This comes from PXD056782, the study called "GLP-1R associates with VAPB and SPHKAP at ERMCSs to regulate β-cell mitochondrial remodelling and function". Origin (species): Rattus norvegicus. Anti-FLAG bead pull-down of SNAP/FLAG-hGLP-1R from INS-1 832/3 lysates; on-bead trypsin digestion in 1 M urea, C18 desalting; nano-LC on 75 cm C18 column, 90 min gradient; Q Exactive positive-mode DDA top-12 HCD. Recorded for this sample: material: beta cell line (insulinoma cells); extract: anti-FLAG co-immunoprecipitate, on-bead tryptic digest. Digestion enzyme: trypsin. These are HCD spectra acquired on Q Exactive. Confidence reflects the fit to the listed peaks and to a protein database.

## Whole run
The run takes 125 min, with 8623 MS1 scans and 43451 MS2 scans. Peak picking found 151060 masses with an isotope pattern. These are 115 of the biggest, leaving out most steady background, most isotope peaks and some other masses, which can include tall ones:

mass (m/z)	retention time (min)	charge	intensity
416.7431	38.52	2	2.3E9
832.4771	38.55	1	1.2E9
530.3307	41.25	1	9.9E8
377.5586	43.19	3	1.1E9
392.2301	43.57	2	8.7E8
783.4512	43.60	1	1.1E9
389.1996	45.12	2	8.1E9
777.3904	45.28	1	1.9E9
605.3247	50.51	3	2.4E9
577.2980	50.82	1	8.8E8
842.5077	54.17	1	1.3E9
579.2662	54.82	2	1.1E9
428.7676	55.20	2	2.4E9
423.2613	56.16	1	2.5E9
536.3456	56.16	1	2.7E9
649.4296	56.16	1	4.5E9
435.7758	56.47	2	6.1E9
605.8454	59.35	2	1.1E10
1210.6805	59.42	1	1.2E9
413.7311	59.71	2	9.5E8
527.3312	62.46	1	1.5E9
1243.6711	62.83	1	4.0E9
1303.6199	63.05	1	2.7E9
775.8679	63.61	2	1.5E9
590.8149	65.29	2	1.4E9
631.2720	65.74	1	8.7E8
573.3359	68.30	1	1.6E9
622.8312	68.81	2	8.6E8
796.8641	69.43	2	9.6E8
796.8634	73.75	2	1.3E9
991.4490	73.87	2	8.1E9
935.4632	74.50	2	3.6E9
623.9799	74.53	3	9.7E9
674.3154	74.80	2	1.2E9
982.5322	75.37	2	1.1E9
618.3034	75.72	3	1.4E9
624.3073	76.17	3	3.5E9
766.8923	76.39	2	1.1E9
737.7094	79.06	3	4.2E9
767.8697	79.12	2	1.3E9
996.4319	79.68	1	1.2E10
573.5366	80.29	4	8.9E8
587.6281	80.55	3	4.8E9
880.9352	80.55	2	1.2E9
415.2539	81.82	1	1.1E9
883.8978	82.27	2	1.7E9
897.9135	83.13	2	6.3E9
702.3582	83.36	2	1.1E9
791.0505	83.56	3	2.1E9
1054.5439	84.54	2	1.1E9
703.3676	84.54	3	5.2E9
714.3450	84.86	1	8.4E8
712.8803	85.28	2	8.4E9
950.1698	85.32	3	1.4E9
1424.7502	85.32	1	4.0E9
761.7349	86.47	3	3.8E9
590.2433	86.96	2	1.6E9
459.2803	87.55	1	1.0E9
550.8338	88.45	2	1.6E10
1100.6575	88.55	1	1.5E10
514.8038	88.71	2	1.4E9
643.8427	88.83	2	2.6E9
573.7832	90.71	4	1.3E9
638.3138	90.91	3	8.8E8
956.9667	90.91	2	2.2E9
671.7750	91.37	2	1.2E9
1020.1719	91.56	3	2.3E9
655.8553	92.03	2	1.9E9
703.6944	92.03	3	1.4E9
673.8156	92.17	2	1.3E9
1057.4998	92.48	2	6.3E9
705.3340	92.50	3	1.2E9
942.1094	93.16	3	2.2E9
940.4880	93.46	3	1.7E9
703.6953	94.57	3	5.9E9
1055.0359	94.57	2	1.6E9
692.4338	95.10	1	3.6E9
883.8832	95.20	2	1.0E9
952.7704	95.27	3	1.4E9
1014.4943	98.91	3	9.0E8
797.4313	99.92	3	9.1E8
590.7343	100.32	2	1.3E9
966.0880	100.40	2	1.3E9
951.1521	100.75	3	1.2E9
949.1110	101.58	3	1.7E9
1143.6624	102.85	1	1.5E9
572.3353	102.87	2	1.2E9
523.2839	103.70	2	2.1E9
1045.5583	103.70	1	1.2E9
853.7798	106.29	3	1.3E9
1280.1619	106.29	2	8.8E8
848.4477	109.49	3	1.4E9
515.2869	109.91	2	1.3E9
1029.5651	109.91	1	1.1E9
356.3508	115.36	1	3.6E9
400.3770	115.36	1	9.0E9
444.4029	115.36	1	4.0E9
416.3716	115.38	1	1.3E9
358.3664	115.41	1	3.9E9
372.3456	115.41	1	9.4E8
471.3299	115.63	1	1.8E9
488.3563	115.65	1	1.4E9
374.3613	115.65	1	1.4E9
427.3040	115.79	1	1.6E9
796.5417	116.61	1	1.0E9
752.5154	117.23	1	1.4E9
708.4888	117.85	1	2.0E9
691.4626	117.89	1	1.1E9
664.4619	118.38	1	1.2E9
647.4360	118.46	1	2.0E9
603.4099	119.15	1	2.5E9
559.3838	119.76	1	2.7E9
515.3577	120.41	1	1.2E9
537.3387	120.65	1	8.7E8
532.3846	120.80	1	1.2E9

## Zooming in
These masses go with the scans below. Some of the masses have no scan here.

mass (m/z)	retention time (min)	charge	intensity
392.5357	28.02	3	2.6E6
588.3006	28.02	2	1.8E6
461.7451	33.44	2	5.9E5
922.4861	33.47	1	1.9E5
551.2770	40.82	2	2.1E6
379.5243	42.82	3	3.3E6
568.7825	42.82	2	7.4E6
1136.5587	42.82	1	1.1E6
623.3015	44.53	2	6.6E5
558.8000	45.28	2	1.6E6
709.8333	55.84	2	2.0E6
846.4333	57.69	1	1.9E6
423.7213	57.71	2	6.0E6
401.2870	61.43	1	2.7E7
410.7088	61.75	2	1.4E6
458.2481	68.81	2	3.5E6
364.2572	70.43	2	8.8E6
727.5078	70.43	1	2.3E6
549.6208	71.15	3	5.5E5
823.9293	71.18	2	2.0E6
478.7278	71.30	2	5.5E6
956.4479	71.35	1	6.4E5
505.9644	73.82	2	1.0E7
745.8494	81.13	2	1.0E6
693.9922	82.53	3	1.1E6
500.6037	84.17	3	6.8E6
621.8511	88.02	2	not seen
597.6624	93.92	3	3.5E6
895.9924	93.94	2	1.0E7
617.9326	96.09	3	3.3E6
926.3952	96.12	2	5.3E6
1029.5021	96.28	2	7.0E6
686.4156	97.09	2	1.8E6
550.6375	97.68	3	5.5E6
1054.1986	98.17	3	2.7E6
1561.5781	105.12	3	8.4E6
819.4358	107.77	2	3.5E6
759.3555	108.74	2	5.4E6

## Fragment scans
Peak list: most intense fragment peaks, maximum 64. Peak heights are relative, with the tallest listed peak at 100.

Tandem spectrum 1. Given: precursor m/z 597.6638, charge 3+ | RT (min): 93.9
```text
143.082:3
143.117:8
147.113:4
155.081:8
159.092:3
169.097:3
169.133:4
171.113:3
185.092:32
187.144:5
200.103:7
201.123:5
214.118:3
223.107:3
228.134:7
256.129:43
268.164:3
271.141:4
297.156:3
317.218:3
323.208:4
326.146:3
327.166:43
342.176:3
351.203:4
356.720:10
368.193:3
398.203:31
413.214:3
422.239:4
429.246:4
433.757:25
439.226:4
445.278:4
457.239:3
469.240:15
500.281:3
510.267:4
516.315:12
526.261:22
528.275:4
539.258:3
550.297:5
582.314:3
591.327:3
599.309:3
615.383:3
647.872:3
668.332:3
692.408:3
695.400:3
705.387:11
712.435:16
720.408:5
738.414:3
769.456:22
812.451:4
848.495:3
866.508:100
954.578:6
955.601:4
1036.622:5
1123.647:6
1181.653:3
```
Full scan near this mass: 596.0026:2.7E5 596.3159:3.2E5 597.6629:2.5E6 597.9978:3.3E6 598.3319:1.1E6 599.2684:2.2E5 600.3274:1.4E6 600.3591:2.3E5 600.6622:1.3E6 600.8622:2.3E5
Fragment annotation:
* 866.508 = y9+
* 327.166 = b4+
* 256.129 = b3+
* 185.092 = b2+
* 398.203 = b5+
* 433.757 = y9++
* 526.261 = b7+
* 769.456 = y8+
* 712.435 = y7+
* 469.240 = b6+
* 516.315 = y5+
* 356.720 = y7++
* 155.081 = PG internal
* 143.117 = GL-CO internal
* 228.134 = a3+
* 200.103 = AQ internal
* 1123.647 = y12+
* 550.297 = PGPVAQ internal
* 1036.622 = y11+
* 351.203 = PGPV internal
* 271.141 = AAAG internal
* 445.278 = y4+
* 147.113 = y1+
* 422.239 = PGPVA internal
* 317.218 = y3+
* 615.383 = y6+
* 668.332 = b9+
* 268.164 = GLP internal
* 171.113 = GL internal
* 214.118 = AAA internal
* 143.082 = AA internal
What it could be: {"[Acetyl]-AAAAAAGAASGLPGPVAQGLK": "99%"}

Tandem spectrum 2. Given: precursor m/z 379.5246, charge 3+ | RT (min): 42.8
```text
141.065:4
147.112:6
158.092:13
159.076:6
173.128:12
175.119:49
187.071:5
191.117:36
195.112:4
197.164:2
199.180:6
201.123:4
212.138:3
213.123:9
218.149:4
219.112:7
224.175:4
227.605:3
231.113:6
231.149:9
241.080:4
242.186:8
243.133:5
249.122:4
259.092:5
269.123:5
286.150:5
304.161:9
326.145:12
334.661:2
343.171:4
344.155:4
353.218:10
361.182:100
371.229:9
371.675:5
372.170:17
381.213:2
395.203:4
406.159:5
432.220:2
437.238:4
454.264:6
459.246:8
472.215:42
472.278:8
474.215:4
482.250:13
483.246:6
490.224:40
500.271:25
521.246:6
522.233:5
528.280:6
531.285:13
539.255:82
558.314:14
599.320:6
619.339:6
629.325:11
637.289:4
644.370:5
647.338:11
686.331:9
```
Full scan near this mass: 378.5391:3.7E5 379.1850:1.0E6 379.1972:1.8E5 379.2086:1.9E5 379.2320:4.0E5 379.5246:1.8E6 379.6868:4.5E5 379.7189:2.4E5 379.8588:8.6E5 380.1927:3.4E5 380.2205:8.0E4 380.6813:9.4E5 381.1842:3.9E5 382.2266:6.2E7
Fragment annotation:
* 361.182 = y3+
* 175.119 = y1+
* 472.215 = y4-H2O+
* 490.224 = y4+
* 500.271 = b4+
* 158.092 = y1-NH3+
* 647.338 = b5+
* 629.325 = b5-H2O+
* 353.218 = b3-H2O+
* 371.229 = b3+
* 304.161 = y2+
* 242.186 = b2+
* 472.278 = a4+
* 619.339 = a5+
* 483.246 = b4-NH3+
* 159.076 = EG-CO internal
* 243.133 = LE internal
* 286.150 = y2-H2O+
* 406.159 = EEF internal
* 259.092 = EE internal
* 187.071 = EG internal
* 343.171 = y3-H2O+
* 637.289 = y5+
* 344.155 = y3-NH3+
* 241.080 = EE-H2O internal
* 224.175 = b2-H2O+
What it could be: {"KLEEFEGER": "99%"}

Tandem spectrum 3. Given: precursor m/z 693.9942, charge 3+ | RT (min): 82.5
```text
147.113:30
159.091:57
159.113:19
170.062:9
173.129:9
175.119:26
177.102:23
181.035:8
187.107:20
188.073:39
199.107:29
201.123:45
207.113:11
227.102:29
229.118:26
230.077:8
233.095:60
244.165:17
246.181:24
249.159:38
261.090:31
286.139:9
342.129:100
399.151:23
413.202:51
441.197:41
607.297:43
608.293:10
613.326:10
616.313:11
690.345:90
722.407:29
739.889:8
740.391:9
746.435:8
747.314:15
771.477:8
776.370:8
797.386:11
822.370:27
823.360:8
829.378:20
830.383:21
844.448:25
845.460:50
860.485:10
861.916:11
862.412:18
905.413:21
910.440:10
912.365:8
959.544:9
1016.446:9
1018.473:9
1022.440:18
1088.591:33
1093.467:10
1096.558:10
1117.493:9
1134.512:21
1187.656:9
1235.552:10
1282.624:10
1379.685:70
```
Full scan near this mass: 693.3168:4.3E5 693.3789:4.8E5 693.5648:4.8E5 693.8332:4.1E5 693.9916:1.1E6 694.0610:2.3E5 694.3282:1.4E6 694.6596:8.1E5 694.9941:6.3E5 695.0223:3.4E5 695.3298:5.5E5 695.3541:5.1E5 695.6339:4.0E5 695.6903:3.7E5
Fragment annotation:
* 342.129 = PED internal
* 690.345 = y12++
* 1379.685 = y12+
* 233.095 = a2+
* 607.297 = y16+++
* 441.197 = PEDV internal
* 261.090 = b2+
* 147.113 = y1+
* 722.407 = y6+
* 246.181 = y2+
* 399.151 = PADD internal
* 862.412 = y15++ isotope
* 861.916 = y15++
* 797.386 = y14++
* 1282.624 = y11+
* 910.440 = y16++
What it could be: {"MEPEDVPADDMKDFTIVK": "99%"}

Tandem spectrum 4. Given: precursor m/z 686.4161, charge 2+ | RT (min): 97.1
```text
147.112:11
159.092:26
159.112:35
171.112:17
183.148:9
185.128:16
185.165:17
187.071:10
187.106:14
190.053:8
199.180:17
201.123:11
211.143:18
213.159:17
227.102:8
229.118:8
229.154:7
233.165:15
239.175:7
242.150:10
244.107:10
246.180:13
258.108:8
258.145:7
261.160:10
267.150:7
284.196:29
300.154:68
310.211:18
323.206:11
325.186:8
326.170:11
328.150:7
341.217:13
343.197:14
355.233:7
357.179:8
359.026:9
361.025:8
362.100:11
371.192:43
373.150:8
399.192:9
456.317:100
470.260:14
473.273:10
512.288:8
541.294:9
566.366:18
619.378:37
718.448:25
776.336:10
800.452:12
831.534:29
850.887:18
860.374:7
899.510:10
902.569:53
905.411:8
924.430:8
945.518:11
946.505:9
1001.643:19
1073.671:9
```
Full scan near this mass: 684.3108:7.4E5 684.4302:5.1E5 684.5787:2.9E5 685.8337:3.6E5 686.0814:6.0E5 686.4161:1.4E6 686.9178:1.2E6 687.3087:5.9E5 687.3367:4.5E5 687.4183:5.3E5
Fragment annotation:
* 456.317 = y4+
* 300.154 = b3+
* 902.569 = y8+
* 371.192 = b4+
* 619.378 = y5+
* 831.534 = y7+
* 284.196 = LAV internal
* 718.448 = y6+
* 1001.643 = y9+
* 310.211 = PLV internal
* 211.143 = PL internal
* 213.159 = IV internal
* 185.165 = IV-CO internal
* 171.112 = AV internal
* 185.128 = LA internal
* 470.260 = b5+
* 343.197 = a4+
* 246.180 = y2+
* 147.112 = y1+
* 201.123 = DL-CO internal
* 187.071 = b2+
* 242.150 = AVA internal
* 473.273 = IVYP internal
* 541.294 = b6+
* 183.148 = PL-CO internal
* 229.118 = DL internal
* 355.233 = LAVA internal
* 229.154 = y2-NH3+
What it could be: {"ADLAVAIVYPLVK": "99%"}

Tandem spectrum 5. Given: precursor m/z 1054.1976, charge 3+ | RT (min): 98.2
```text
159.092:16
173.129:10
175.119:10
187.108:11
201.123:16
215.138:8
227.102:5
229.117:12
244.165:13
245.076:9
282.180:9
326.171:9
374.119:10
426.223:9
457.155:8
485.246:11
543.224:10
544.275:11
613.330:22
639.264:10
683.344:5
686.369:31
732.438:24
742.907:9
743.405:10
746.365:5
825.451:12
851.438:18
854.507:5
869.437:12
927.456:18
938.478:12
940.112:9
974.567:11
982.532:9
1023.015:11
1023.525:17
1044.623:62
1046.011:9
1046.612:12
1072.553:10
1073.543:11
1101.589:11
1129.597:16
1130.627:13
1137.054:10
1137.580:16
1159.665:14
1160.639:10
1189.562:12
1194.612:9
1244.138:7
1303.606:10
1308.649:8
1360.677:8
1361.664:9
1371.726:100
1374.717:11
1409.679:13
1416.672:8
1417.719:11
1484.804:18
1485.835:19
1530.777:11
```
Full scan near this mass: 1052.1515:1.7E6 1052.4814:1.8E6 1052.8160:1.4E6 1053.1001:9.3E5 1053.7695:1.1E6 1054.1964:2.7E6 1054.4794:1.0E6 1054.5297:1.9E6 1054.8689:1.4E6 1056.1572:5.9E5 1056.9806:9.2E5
Fragment annotation:
* 1371.726 = y12+
* 1044.623 = y9+
* 686.369 = y12++
* 732.438 = y6+
* 1484.804 = y13+
* 1023.525 = y19++ isotope
* 1159.665 = y10+
* 869.437 = b8-H2O+
* 187.108 = b2+
* 1023.015 = y19++
* 1530.777 = y28++
* 175.119 = y1+
* 374.119 = DEE internal
* 1072.553 = y20++
* 743.405 = y13++ isotope
* 282.180 = b3-H2O+
* 742.907 = y13++
* 326.171 = IPD internal
* 1308.649 = y24++
* 1244.138 = y23++
What it could be: {"VSIDEETLEVGDCVSVIPDDPSKPLYLAR isolated at M+1": "90%"}

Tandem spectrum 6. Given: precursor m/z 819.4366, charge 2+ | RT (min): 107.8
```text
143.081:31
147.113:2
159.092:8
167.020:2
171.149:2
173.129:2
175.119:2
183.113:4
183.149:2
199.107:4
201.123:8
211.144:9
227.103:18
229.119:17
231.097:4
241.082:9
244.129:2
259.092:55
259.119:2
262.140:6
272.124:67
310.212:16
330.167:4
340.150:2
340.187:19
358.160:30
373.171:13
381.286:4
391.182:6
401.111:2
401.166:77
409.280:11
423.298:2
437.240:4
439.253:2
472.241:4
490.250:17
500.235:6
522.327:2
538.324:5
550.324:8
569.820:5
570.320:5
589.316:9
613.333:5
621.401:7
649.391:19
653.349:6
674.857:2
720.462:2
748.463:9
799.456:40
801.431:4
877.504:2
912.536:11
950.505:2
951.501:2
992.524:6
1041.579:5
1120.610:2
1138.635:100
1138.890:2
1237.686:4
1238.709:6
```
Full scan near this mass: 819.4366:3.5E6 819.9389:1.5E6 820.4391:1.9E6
Fragment annotation:
* 1138.635 = y10+
* 401.166 = b3+
* 272.124 = b2+
* 259.092 = EE internal
* 799.456 = y7+
* 143.081 = b1+
* 358.160 = EEV internal
* 340.187 = PEL internal
* 649.391 = PELPLV internal
* 227.103 = PE internal
* 229.119 = EV internal
* 490.250 = y4+
* 310.212 = PLV internal
* 373.171 = a3+
* 409.280 = PLVV internal
* 912.536 = y8+
* 589.316 = y5+
* 241.082 = EE-H2O internal
* 211.144 = LP internal
* 201.123 = EV-CO internal
* 550.324 = PELPL internal
* 391.182 = y3+
* 500.235 = b4+
* 653.349 = PLVVED internal
* 262.140 = y2+
* 538.324 = PLVVE internal
* 570.320 = y10++ isotope
* 1041.579 = y9+
* 569.820 = y10++
* 231.097 = EE-CO internal
* 472.241 = y4-H2O+
* 199.107 = PE-CO internal
* 437.240 = PELP internal
* 244.129 = a2+
* 439.253 = VPEL internal
* 340.150 = EEV-H2O internal
* 147.113 = y1+
* 183.149 = LP-CO internal
* 423.298 = LPLV internal
What it could be: {"[Carbamyl]-VEEVPELPLVVEDK": "90%"}

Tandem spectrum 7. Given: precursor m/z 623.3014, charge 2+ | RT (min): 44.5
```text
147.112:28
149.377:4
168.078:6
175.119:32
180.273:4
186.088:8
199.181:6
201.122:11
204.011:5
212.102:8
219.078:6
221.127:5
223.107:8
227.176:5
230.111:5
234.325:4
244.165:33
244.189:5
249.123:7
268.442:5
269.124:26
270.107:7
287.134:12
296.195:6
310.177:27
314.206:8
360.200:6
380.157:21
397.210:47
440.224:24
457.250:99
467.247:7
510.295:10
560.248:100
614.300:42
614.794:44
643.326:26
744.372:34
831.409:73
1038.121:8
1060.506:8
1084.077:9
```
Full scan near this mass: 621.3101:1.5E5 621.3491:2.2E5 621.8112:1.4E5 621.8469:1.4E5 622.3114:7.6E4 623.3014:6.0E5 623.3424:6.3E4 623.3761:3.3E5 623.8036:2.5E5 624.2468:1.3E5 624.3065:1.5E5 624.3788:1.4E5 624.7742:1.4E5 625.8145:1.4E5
Fragment annotation:
* 457.250 = y4+
* 831.409 = y7+
* 614.794 = parent-NH3++
* 614.300 = parent-H2O++
* 744.372 = y6+
* 175.119 = y1+
* 269.124 = b3-H2O+
* 643.326 = y5+
* 440.224 = y4-NH3+
* 287.134 = b3+
* 186.088 = b2+
* 1060.506 = y9+
* 212.102 = TQ-H2O internal
* 270.107 = b3-NH3+
* 360.200 = y3+
* 168.078 = b2-H2O+
* 230.111 = TQ internal
What it could be: {"QGTQSTWPANR": "99%"}

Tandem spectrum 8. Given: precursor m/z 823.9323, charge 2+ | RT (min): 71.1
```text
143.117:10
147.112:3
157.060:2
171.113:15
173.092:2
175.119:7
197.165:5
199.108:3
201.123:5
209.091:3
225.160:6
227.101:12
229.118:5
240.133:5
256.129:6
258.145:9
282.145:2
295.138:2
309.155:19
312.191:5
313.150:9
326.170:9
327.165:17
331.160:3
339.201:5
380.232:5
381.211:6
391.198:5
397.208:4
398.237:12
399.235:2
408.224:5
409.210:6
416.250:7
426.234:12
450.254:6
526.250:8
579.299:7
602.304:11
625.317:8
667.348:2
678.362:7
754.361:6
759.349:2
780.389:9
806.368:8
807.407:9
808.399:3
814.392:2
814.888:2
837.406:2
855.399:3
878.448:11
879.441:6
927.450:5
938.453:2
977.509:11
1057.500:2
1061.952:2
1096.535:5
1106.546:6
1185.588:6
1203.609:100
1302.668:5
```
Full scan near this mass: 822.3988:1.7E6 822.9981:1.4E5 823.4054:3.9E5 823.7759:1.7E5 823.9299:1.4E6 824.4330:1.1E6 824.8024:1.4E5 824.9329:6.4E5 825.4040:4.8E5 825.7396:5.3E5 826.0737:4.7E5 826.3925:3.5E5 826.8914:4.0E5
Fragment annotation:
* 1203.609 = y11+
* 327.165 = b4-H2O+
* 171.113 = b2+
* 227.101 = PE internal
* 426.234 = b5-H2O+
* 602.304 = y11++
* 977.509 = y9+
* 878.448 = y8+
* 143.117 = a2+
* 807.407 = y7+
* 326.170 = VPE internal
* 258.145 = b3+
* 526.250 = PEVAE internal
* 625.317 = PEVAEV internal
* 678.362 = y6+
* 579.299 = y5+
* 1185.588 = y11-H2O+
* 450.254 = y4+
* 1106.546 = y10+
* 1302.668 = y12+
* 229.118 = EV internal
* 240.133 = b3-H2O+
* 201.123 = LS internal
* 397.208 = PEVA internal
* 147.112 = y1+
* 199.108 = PE-CO internal
* 209.091 = PE-H2O internal
What it could be: {"GLSSVPEVAEVETTTK": "90%"}

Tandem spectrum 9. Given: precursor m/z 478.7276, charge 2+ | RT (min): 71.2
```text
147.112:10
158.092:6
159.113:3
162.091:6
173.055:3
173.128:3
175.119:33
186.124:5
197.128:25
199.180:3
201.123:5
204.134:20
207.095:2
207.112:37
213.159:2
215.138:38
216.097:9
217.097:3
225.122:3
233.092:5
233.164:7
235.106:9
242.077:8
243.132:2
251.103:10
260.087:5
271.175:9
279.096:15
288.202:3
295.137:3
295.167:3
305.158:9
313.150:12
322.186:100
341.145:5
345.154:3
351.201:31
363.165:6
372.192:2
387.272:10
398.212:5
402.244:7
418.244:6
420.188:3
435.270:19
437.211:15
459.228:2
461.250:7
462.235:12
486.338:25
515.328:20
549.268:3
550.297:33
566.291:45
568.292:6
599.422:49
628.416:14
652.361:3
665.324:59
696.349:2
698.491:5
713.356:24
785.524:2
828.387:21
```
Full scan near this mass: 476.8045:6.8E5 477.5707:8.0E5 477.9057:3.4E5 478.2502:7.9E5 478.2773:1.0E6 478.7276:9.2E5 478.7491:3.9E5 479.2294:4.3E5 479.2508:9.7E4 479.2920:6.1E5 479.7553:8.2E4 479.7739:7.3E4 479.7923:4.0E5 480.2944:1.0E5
Fragment annotation:
* 322.186 = y2+
* 665.324 = y5+
* 550.297 = y4+
* 175.119 = y1+
* 828.387 = y6+
* 437.211 = y3+
* 305.158 = y2-NH3+
* 158.092 = y1-NH3+
* 420.188 = y3-NH3+
What it could be: {"GAYDLDFR": "99%"}

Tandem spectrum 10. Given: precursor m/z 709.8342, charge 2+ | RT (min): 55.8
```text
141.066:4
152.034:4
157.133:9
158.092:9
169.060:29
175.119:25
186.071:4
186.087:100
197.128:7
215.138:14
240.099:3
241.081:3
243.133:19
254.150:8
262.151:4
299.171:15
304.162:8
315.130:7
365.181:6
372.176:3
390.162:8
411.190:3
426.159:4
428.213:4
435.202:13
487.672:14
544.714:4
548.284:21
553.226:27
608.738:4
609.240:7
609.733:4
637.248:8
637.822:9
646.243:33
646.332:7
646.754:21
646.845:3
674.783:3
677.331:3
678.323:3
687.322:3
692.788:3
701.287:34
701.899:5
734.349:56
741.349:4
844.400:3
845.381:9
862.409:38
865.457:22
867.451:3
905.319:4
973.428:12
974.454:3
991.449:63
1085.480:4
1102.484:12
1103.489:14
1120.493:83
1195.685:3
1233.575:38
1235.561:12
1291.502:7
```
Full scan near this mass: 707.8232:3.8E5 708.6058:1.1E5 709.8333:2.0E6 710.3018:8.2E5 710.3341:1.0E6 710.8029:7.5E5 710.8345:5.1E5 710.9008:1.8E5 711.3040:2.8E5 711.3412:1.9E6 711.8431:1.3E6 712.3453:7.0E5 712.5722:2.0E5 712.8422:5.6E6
Fragment annotation:
* 186.087 = b2+
* 1120.493 = y9+
* 991.449 = y8+
* 734.349 = y6+
* 1233.575 = y10+
* 862.409 = y7+
* 169.060 = b2-NH3+
* 175.119 = y1+
* 548.284 = y4+
* 243.133 = IE internal
* 299.171 = b3+
* 215.138 = IE-CO internal
* 1103.489 = y9-H2O+ isotope
* 435.202 = y3+
* 1102.484 = y9-H2O+
* 158.092 = a2+
* 845.381 = y7-NH3+
* 304.162 = y2+
* 315.130 = EQG internal
* 428.213 = b4+
* 411.190 = b4-NH3+
* 844.400 = y7-H2O+
* 677.331 = y5+
* 372.176 = IEE internal
What it could be: {"GQIEEQGELMER": "99%"}

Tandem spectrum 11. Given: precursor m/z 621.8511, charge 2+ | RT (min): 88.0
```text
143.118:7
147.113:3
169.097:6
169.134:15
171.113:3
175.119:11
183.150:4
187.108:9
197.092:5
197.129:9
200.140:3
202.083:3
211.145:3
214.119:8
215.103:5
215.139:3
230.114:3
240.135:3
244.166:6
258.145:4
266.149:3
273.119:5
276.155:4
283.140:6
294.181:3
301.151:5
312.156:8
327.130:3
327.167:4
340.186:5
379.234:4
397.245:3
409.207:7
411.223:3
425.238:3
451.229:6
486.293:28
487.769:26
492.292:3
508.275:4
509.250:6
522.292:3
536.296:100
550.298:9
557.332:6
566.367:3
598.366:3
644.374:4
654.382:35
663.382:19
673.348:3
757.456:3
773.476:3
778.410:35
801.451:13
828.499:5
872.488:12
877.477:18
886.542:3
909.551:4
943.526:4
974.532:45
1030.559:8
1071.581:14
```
Fragment annotation:
* 536.296 = y9++
* 974.532 = y8+
* 778.410 = y6+
* 487.769 = y8++
* 663.382 = y5+
* 877.477 = y7+
* 169.134 = VP-CO internal
* 1071.581 = y9+
* 175.119 = y1+
* 550.298 = y4+
* 187.108 = VD-CO internal
* 197.129 = VP internal
* 312.156 = PVD internal
* 143.118 = a2+
* 409.207 = PPVD internal
* 451.229 = y3+
* 215.103 = VD internal
* 294.181 = VPP internal
* 425.238 = PVDI internal
* 171.113 = b2+
* 522.292 = PPVDI internal
What it could be: {"AVPPVDIVFER isolated at M+1": "99%"}

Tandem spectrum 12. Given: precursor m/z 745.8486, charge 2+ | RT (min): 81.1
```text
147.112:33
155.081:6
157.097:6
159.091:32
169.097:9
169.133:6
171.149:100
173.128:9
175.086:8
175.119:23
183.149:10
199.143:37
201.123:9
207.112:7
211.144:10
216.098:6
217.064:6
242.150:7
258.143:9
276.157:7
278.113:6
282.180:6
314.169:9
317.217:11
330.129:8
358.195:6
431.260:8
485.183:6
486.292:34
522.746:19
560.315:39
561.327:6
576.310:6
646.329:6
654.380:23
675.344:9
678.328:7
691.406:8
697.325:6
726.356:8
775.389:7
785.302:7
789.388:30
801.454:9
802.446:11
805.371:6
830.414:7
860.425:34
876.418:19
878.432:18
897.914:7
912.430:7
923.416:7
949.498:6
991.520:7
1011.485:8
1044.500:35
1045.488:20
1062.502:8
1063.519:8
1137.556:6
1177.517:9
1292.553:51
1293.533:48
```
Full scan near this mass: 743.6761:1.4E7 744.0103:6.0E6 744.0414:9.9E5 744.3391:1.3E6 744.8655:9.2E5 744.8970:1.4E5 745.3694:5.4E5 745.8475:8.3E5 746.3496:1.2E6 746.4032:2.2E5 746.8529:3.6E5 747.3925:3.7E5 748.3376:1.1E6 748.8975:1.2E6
Fragment annotation:
* 171.149 = a2+
* 1292.553 = y11+
* 560.315 = y5+
* 199.143 = b2+
* 1044.500 = y9-H2O+
* 860.425 = y8+
* 147.112 = y1+
* 159.091 = immonium W
* 789.388 = y7+
* 522.746 = y9-H2O++
* 317.217 = y3+
* 1177.517 = y10+
* 675.344 = y6+
* 314.169 = b3+
* 330.129 = VDD internal
* 1062.502 = y9+
What it could be: {"VVDDW[Oxidation]ANDGWGLK": "70%"}

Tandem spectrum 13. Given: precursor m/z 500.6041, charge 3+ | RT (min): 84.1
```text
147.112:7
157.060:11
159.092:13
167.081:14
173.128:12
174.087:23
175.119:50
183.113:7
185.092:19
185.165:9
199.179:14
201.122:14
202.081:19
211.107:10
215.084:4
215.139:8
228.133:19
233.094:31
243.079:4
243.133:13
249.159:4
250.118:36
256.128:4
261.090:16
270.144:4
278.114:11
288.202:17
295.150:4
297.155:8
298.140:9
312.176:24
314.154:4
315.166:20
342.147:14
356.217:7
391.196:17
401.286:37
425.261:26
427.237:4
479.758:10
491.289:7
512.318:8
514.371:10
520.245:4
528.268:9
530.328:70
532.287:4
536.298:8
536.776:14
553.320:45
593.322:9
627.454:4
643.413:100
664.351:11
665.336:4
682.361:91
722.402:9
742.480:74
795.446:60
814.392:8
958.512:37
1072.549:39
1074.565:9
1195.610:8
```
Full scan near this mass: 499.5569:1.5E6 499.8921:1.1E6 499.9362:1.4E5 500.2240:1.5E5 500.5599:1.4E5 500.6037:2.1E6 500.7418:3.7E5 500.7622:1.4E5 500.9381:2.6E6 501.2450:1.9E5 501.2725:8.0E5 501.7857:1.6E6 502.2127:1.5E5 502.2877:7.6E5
Fragment annotation:
* 682.361 = y5+
* 795.446 = y6+
* 175.119 = y1+
* 553.320 = y4+
* 1072.549 = y8+
* 958.512 = y7+
* 250.118 = NY-CO internal
* 425.261 = y3+
* 312.176 = y2+
* 174.087 = a2+
* 315.166 = b3+
* 228.133 = IN internal
* 202.081 = b2+
* 391.196 = INY internal
* 201.122 = SL internal
* 536.776 = y8++
* 243.133 = LE internal
* 173.128 = SL-CO internal
* 664.351 = y5-H2O+
* 278.114 = NY internal
* 479.758 = y7++
* 593.322 = y9++
* 298.140 = b3-NH3+
* 528.268 = y8-NH3++
* 297.155 = b3-H2O+
* 215.139 = LE-CO internal
* 536.298 = y4-NH3+
* 183.113 = SL-H2O internal
* 665.336 = y5-NH3+
* 295.150 = y2-NH3+
What it could be: {"NSLINYLEQIHR": "99%"}

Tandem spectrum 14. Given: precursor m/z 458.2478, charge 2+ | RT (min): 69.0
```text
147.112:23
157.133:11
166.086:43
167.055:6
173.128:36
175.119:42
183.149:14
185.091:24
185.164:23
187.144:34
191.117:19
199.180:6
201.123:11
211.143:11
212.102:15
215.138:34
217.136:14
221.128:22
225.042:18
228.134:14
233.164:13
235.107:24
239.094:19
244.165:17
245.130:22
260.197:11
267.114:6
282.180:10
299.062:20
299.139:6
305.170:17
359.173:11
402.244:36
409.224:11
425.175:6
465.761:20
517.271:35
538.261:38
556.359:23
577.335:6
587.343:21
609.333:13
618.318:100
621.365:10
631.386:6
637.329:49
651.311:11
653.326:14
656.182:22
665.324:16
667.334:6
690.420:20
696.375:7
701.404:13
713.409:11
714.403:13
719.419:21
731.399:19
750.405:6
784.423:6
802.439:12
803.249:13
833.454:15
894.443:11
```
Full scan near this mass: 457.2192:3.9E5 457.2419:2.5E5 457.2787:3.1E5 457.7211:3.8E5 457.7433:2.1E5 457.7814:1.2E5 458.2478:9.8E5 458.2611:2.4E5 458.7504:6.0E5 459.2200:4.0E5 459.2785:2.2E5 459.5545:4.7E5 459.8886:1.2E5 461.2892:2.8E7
Fragment annotation:
* 618.318 = y5+
* 175.119 = y1+
* 402.244 = y3+
* 517.271 = y4+
* 185.091 = b2+
* 731.399 = y6+
* 802.439 = y7+
* 784.423 = y7-H2O+
What it could be: {"[Acetyl]-AALTDVQR": "99%"}

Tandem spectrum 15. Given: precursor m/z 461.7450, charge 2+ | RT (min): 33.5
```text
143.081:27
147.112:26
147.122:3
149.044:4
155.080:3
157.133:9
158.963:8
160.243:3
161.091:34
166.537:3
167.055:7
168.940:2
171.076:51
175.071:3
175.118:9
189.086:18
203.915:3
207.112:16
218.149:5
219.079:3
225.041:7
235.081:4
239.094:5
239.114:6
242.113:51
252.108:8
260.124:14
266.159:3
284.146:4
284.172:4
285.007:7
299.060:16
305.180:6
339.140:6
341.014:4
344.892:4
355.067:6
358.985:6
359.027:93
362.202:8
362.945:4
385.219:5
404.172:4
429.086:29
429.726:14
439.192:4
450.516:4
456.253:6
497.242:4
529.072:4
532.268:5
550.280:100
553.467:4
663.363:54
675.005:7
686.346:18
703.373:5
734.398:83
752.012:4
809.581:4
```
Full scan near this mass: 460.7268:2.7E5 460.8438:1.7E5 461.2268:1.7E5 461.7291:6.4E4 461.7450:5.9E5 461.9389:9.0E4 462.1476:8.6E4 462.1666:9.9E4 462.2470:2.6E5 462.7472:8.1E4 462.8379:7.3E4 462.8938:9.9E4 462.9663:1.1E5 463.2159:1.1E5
Fragment annotation:
* 550.280 = y6+
* 734.398 = y8+
* 663.363 = y7+
* 242.113 = b3-H2O+
* 171.076 = b2-H2O+
* 161.091 = a2+
* 147.112 = y1+
* 189.086 = b2+
* 260.124 = b3+
* 362.202 = y4+
* 305.180 = y3+
* 218.149 = y2+
* 532.268 = y6-H2O+
What it could be: {"STAISTGSAK": "99%"}

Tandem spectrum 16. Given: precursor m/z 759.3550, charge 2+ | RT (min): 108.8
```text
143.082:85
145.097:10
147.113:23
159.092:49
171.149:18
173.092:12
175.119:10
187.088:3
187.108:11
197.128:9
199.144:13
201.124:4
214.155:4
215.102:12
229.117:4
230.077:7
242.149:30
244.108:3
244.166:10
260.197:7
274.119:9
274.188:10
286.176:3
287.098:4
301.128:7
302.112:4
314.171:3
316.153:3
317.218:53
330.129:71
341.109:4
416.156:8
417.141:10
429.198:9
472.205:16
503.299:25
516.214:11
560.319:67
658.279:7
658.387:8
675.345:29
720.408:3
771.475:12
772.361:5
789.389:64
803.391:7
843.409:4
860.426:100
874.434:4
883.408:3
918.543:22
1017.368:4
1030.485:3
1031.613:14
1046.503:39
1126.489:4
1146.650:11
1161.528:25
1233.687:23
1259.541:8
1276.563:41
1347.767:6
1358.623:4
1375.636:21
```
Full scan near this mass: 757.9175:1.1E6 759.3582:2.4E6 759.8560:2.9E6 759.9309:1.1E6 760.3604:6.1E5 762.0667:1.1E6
Fragment annotation:
* 860.426 = y8+
* 143.082 = b1+
* 330.129 = VDD internal
* 560.319 = y5+
* 789.389 = y7+
* 317.218 = y3+
* 159.092 = immonium W
* 1276.563 = y11+
* 1046.503 = y9+
* 242.149 = b2+
* 675.345 = y6+
* 503.299 = y4+
* 1161.528 = y10+
* 147.113 = y1+
* 1375.636 = y12+
* 472.205 = b4+
* 215.102 = VD internal
* 187.108 = VD-CO internal
* 417.141 = DDW internal
* 274.119 = DW-CO internal
* 416.156 = DGWG internal
* 1259.541 = y11-NH3+
* 260.197 = y2+
* 301.128 = GWG internal
* 230.077 = ND internal
* 658.279 = b5+
* 772.361 = y7-NH3+
* 287.098 = NDG internal
* 843.409 = y8-NH3+
* 302.112 = DW internal
* 214.155 = a2+
* 244.108 = GW internal
What it could be: {"[Carbamyl]-VVDDWANDGWGLK": "85%"}

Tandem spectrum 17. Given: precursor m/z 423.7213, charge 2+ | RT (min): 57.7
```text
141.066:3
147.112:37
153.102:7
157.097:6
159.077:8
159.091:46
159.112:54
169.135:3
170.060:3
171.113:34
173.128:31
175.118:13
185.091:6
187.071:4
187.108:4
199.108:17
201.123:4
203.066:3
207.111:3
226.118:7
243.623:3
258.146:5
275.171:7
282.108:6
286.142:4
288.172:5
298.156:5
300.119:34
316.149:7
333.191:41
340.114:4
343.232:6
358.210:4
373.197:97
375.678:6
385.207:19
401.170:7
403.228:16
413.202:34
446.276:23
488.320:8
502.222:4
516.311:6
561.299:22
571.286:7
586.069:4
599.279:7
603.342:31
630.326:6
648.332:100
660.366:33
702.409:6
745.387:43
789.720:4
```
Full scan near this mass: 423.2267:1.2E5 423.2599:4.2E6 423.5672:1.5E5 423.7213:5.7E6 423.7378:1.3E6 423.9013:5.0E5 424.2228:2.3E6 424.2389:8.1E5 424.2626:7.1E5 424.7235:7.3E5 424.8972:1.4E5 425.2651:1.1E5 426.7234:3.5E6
Fragment annotation:
* 648.332 = y5+
* 373.197 = y6++
* 159.091 = immonium W
* 745.387 = y6+
* 333.191 = y2+
* 147.112 = y1+
* 171.113 = a2+
* 413.202 = PSDL internal
* 300.119 = PSD internal
* 446.276 = y3+
* 561.299 = y4+
* 199.108 = b2+
* 401.170 = b4+
* 599.279 = PSDLW internal
* 316.149 = SDL internal
* 185.091 = PS internal
* 282.108 = PSD-H2O internal
* 157.097 = PS-CO internal
* 630.326 = y5-H2O+
* 258.146 = a3+
* 286.142 = b3+
* 203.066 = SD internal
What it could be: {"TPSDLWK": "99%"}

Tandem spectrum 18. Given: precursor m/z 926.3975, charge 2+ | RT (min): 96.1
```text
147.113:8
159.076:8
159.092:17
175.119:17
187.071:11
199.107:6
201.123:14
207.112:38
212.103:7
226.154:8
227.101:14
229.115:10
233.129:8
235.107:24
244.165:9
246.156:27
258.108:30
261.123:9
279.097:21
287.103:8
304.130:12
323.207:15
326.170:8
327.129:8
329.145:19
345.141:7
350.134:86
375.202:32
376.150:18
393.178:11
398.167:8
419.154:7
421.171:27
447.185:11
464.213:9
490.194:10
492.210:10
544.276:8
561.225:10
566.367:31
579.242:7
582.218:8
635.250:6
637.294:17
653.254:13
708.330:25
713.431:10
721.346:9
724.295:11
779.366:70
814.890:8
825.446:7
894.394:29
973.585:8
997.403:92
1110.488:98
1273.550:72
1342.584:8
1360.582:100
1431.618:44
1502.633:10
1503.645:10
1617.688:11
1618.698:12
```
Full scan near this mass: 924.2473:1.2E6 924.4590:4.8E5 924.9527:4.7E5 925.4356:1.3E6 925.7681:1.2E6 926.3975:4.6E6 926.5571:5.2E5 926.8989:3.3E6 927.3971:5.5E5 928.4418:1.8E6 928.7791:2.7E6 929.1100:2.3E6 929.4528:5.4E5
Fragment annotation:
* 1360.582 = y12+
* 1110.488 = y10+
* 997.403 = y9+
* 350.134 = b3+
* 1273.550 = y11+
* 779.366 = y7+
* 1431.618 = y13+
* 207.112 = a2+
* 375.202 = y3+
* 258.108 = DAA internal
* 894.394 = y8+
* 421.171 = b4+
* 246.156 = y2+
* 708.330 = y6+
* 235.107 = b2+
* 279.097 = YD internal
* 175.119 = y1+
* 637.294 = y5+
* 1618.698 = y15+ isotope
* 393.178 = a4+
* 1617.688 = y15+
* 724.295 = b7-H2O+
* 187.071 = DA internal
* 561.225 = b6-H2O+
* 492.210 = b5+
* 464.213 = a5+
* 159.076 = AS internal
* 345.141 = DAAS internal
* 579.242 = b6+
What it could be: {"AYDAASYLCDAAFDEAR": "99%"}

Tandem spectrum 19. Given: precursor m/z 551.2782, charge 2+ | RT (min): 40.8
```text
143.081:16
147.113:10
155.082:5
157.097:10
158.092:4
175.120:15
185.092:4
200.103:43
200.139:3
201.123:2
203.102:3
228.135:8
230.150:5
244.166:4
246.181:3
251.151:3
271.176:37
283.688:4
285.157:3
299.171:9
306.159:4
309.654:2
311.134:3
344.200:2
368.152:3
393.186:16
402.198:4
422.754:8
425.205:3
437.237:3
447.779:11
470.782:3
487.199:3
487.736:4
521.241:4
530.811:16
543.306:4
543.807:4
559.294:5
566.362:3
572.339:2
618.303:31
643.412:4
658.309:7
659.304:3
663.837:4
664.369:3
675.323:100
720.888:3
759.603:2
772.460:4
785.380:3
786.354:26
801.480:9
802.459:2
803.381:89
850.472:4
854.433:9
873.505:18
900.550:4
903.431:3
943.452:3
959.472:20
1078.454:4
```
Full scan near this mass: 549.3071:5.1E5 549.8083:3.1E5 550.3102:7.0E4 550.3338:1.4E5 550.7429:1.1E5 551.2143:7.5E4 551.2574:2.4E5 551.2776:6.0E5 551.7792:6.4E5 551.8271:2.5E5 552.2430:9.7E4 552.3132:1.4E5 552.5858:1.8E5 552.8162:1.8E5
Fragment annotation:
* 675.323 = y6+
* 803.381 = y7+
* 200.103 = b3+
* 271.176 = a4+
* 618.303 = y5+
* 786.354 = y7-NH3+
* 959.472 = y9+
* 393.186 = y7-H2O++
* 143.081 = b2+
* 175.120 = y1+
* 157.097 = GV internal
* 299.171 = b4+
* 228.135 = VQ internal
* 155.082 = GP internal
* 306.159 = y2+
* 185.092 = PS internal
* 158.092 = y1-NH3+
* 402.198 = y7++
* 200.139 = VQ-CO internal
* 285.157 = GVQ internal
* 309.654 = y5++
What it could be: {"AAGVQGPSQMR": "99%"}

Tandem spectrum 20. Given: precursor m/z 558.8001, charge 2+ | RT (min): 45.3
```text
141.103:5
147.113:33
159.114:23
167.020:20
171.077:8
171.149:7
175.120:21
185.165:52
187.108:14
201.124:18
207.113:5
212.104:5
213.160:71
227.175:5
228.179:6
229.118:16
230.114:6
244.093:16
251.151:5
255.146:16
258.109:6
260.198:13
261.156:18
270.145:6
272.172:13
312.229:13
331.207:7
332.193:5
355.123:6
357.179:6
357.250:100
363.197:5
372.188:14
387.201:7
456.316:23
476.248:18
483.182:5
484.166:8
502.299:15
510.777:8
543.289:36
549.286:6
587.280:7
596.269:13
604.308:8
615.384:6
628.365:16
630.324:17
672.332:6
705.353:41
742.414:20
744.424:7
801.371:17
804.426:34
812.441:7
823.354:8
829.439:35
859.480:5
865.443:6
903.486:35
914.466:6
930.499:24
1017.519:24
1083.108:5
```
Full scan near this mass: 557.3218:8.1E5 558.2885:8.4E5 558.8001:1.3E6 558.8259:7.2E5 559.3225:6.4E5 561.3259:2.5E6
Fragment annotation:
* 357.250 = y3+
* 829.439 = y8+
* 147.113 = y1+
* 930.499 = y9+
* 1017.519 = y10+
* 456.316 = y4+
* 159.114 = a2+
* 742.414 = y7+
* 628.365 = y6+
* 187.108 = b2+
* 260.198 = y2+
* 357.179 = b4-H2O+
* 270.145 = b3-H2O+
* 363.197 = y7-NH3++
What it could be: {"VSTSNGDVPLK": "99%"}

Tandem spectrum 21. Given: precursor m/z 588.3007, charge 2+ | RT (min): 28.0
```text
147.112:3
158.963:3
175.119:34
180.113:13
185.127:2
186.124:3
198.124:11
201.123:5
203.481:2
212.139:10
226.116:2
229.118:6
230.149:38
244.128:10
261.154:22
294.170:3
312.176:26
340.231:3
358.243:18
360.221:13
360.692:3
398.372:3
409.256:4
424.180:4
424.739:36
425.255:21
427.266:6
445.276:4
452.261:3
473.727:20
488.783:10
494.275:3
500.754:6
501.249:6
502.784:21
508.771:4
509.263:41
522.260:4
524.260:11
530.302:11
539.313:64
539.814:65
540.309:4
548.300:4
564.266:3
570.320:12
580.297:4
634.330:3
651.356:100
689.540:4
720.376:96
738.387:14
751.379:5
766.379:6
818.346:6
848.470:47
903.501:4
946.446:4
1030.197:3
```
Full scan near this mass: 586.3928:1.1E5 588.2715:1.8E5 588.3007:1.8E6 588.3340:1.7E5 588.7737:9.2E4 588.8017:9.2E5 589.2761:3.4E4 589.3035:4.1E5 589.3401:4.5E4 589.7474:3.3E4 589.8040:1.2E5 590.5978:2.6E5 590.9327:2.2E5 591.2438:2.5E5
Fragment annotation:
* 651.356 = y5+
* 720.376 = y6-H3PO4+
* 539.814 = parent-H3PO4++ isotope
* 539.313 = parent-H3PO4++
* 848.470 = y7-H3PO4+
* 230.149 = b2+
* 424.739 = y7-H3PO4++
* 175.119 = y1+
* 312.176 = y2+
* 425.255 = y3+
* 473.727 = y7++
* 358.243 = b3+
* 212.139 = b2-H2O+
* 488.783 = y8-H3PO4++
* 427.266 = b4-H3PO4+
* 818.346 = y6+
* 501.249 = b8++
* 903.501 = b8-H3PO4+
* 946.446 = y7+
* 360.692 = y6-H3PO4++
* 340.231 = b3-H2O+
* 634.330 = y5-NH3+
What it could be: {"TKKS[Phospho]PEIHR": "99%"}

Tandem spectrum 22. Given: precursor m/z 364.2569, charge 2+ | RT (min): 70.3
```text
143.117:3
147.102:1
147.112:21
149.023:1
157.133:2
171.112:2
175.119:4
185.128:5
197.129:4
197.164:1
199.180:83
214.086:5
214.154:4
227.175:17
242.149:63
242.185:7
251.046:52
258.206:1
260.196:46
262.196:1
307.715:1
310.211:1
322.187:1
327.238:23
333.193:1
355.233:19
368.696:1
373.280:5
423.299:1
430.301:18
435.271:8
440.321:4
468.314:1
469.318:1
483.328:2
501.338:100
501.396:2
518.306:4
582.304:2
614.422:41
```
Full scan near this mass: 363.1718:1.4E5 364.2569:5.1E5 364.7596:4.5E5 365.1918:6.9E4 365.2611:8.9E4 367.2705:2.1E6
Fragment annotation:
* 501.338 = y5+
* 199.180 = a2+
* 242.149 = LAG internal
* 260.196 = y2+
* 614.422 = y6+
* 327.238 = a4+
* 147.112 = y1+
* 355.233 = b4+
* 430.301 = y4+
* 227.175 = b2+
* 242.185 = y2-H2O+
* 373.280 = y3+
* 185.128 = LA internal
* 440.321 = a5+
* 143.117 = GI-CO internal
* 157.133 = LA-CO internal
* 171.112 = GI internal
* 307.715 = y6++
* 468.314 = b5+
What it could be: {"LLAGILK": "98%"}

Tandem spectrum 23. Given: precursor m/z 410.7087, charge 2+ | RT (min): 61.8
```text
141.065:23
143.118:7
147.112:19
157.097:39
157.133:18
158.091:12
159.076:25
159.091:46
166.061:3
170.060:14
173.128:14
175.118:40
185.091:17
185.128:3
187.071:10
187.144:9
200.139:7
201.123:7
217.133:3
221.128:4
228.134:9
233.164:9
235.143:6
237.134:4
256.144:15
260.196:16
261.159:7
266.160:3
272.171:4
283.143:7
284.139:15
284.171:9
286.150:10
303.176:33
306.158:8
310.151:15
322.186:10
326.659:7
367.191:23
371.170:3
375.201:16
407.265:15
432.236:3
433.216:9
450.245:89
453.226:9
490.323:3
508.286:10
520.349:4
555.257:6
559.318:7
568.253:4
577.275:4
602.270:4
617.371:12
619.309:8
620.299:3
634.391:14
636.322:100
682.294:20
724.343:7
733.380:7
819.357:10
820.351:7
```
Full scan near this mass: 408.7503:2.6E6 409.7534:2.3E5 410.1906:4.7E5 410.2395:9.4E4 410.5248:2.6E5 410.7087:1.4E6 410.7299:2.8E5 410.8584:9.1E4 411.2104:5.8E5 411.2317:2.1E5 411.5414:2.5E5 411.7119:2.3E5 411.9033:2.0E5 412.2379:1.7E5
Fragment annotation:
* 636.322 = y5+
* 450.245 = y4+
* 159.091 = immonium W
* 175.118 = y1+
* 157.097 = a2+
* 303.176 = y3+
* 367.191 = y6++
* 185.091 = b2+
* 256.144 = PW-CO internal
* 310.151 = y5-NH3++
* 284.139 = PW internal
* 158.091 = y1-NH3+
* 286.150 = y3-NH3+
* 433.216 = y4-NH3+
* 733.380 = y6+
* 432.236 = y4-H2O+
* 371.170 = b3+
What it could be: {"SPWFGAR": "99%"}
Likely interfering peptide: FYVHNDMFR, 3+, precursor 410.19. Ions: y2+ 322.186, y3+ 453.226, y4+ 568.253, y5+ 682.294, y6+ 819.357

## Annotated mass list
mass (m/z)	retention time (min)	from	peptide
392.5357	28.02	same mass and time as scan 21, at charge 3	TKKS[Phospho]PEIHR
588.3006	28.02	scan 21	TKKS[Phospho]PEIHR
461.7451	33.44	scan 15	STAISTGSAK
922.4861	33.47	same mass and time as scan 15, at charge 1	STAISTGSAK
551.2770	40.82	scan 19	AAGVQGPSQMR
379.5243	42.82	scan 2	KLEEFEGER
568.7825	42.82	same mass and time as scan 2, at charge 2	KLEEFEGER
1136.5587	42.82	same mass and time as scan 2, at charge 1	KLEEFEGER
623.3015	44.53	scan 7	QGTQSTWPANR
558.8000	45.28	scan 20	VSTSNGDVPLK
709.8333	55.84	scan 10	GQIEEQGELMER
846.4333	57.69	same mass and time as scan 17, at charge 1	TPSDLWK
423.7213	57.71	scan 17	TPSDLWK
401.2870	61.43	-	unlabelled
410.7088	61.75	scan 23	SPWFGAR
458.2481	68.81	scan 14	[Acetyl]-AALTDVQR
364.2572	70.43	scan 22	LLAGILK
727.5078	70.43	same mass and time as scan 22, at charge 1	LLAGILK
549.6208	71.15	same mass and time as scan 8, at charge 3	GLSSVPEVAEVETTTK
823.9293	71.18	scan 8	GLSSVPEVAEVETTTK
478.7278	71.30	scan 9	GAYDLDFR
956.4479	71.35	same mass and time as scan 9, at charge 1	GAYDLDFR
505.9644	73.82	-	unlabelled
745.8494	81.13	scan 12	VVDDW[Oxidation]ANDGWGLK (uncertain)
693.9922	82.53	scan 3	MEPEDVPADDMKDFTIVK
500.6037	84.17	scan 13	NSLINYLEQIHR
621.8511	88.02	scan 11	AVPPVDIVFER isolated at M+1
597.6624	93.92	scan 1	[Acetyl]-AAAAAAGAASGLPGPVAQGLK
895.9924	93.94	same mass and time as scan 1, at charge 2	[Acetyl]-AAAAAAGAASGLPGPVAQGLK
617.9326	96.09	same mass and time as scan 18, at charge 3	AYDAASYLCDAAFDEAR
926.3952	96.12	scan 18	AYDAASYLCDAAFDEAR
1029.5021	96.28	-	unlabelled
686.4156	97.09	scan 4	ADLAVAIVYPLVK
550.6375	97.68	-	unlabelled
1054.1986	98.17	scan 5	VSIDEETLEVGDCVSVIPDDPSKPLYLAR isolated at M+1
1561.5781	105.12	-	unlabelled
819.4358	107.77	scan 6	[Carbamyl]-VEEVPELPLVVEDK
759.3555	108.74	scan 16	[Carbamyl]-VVDDWANDGWGLK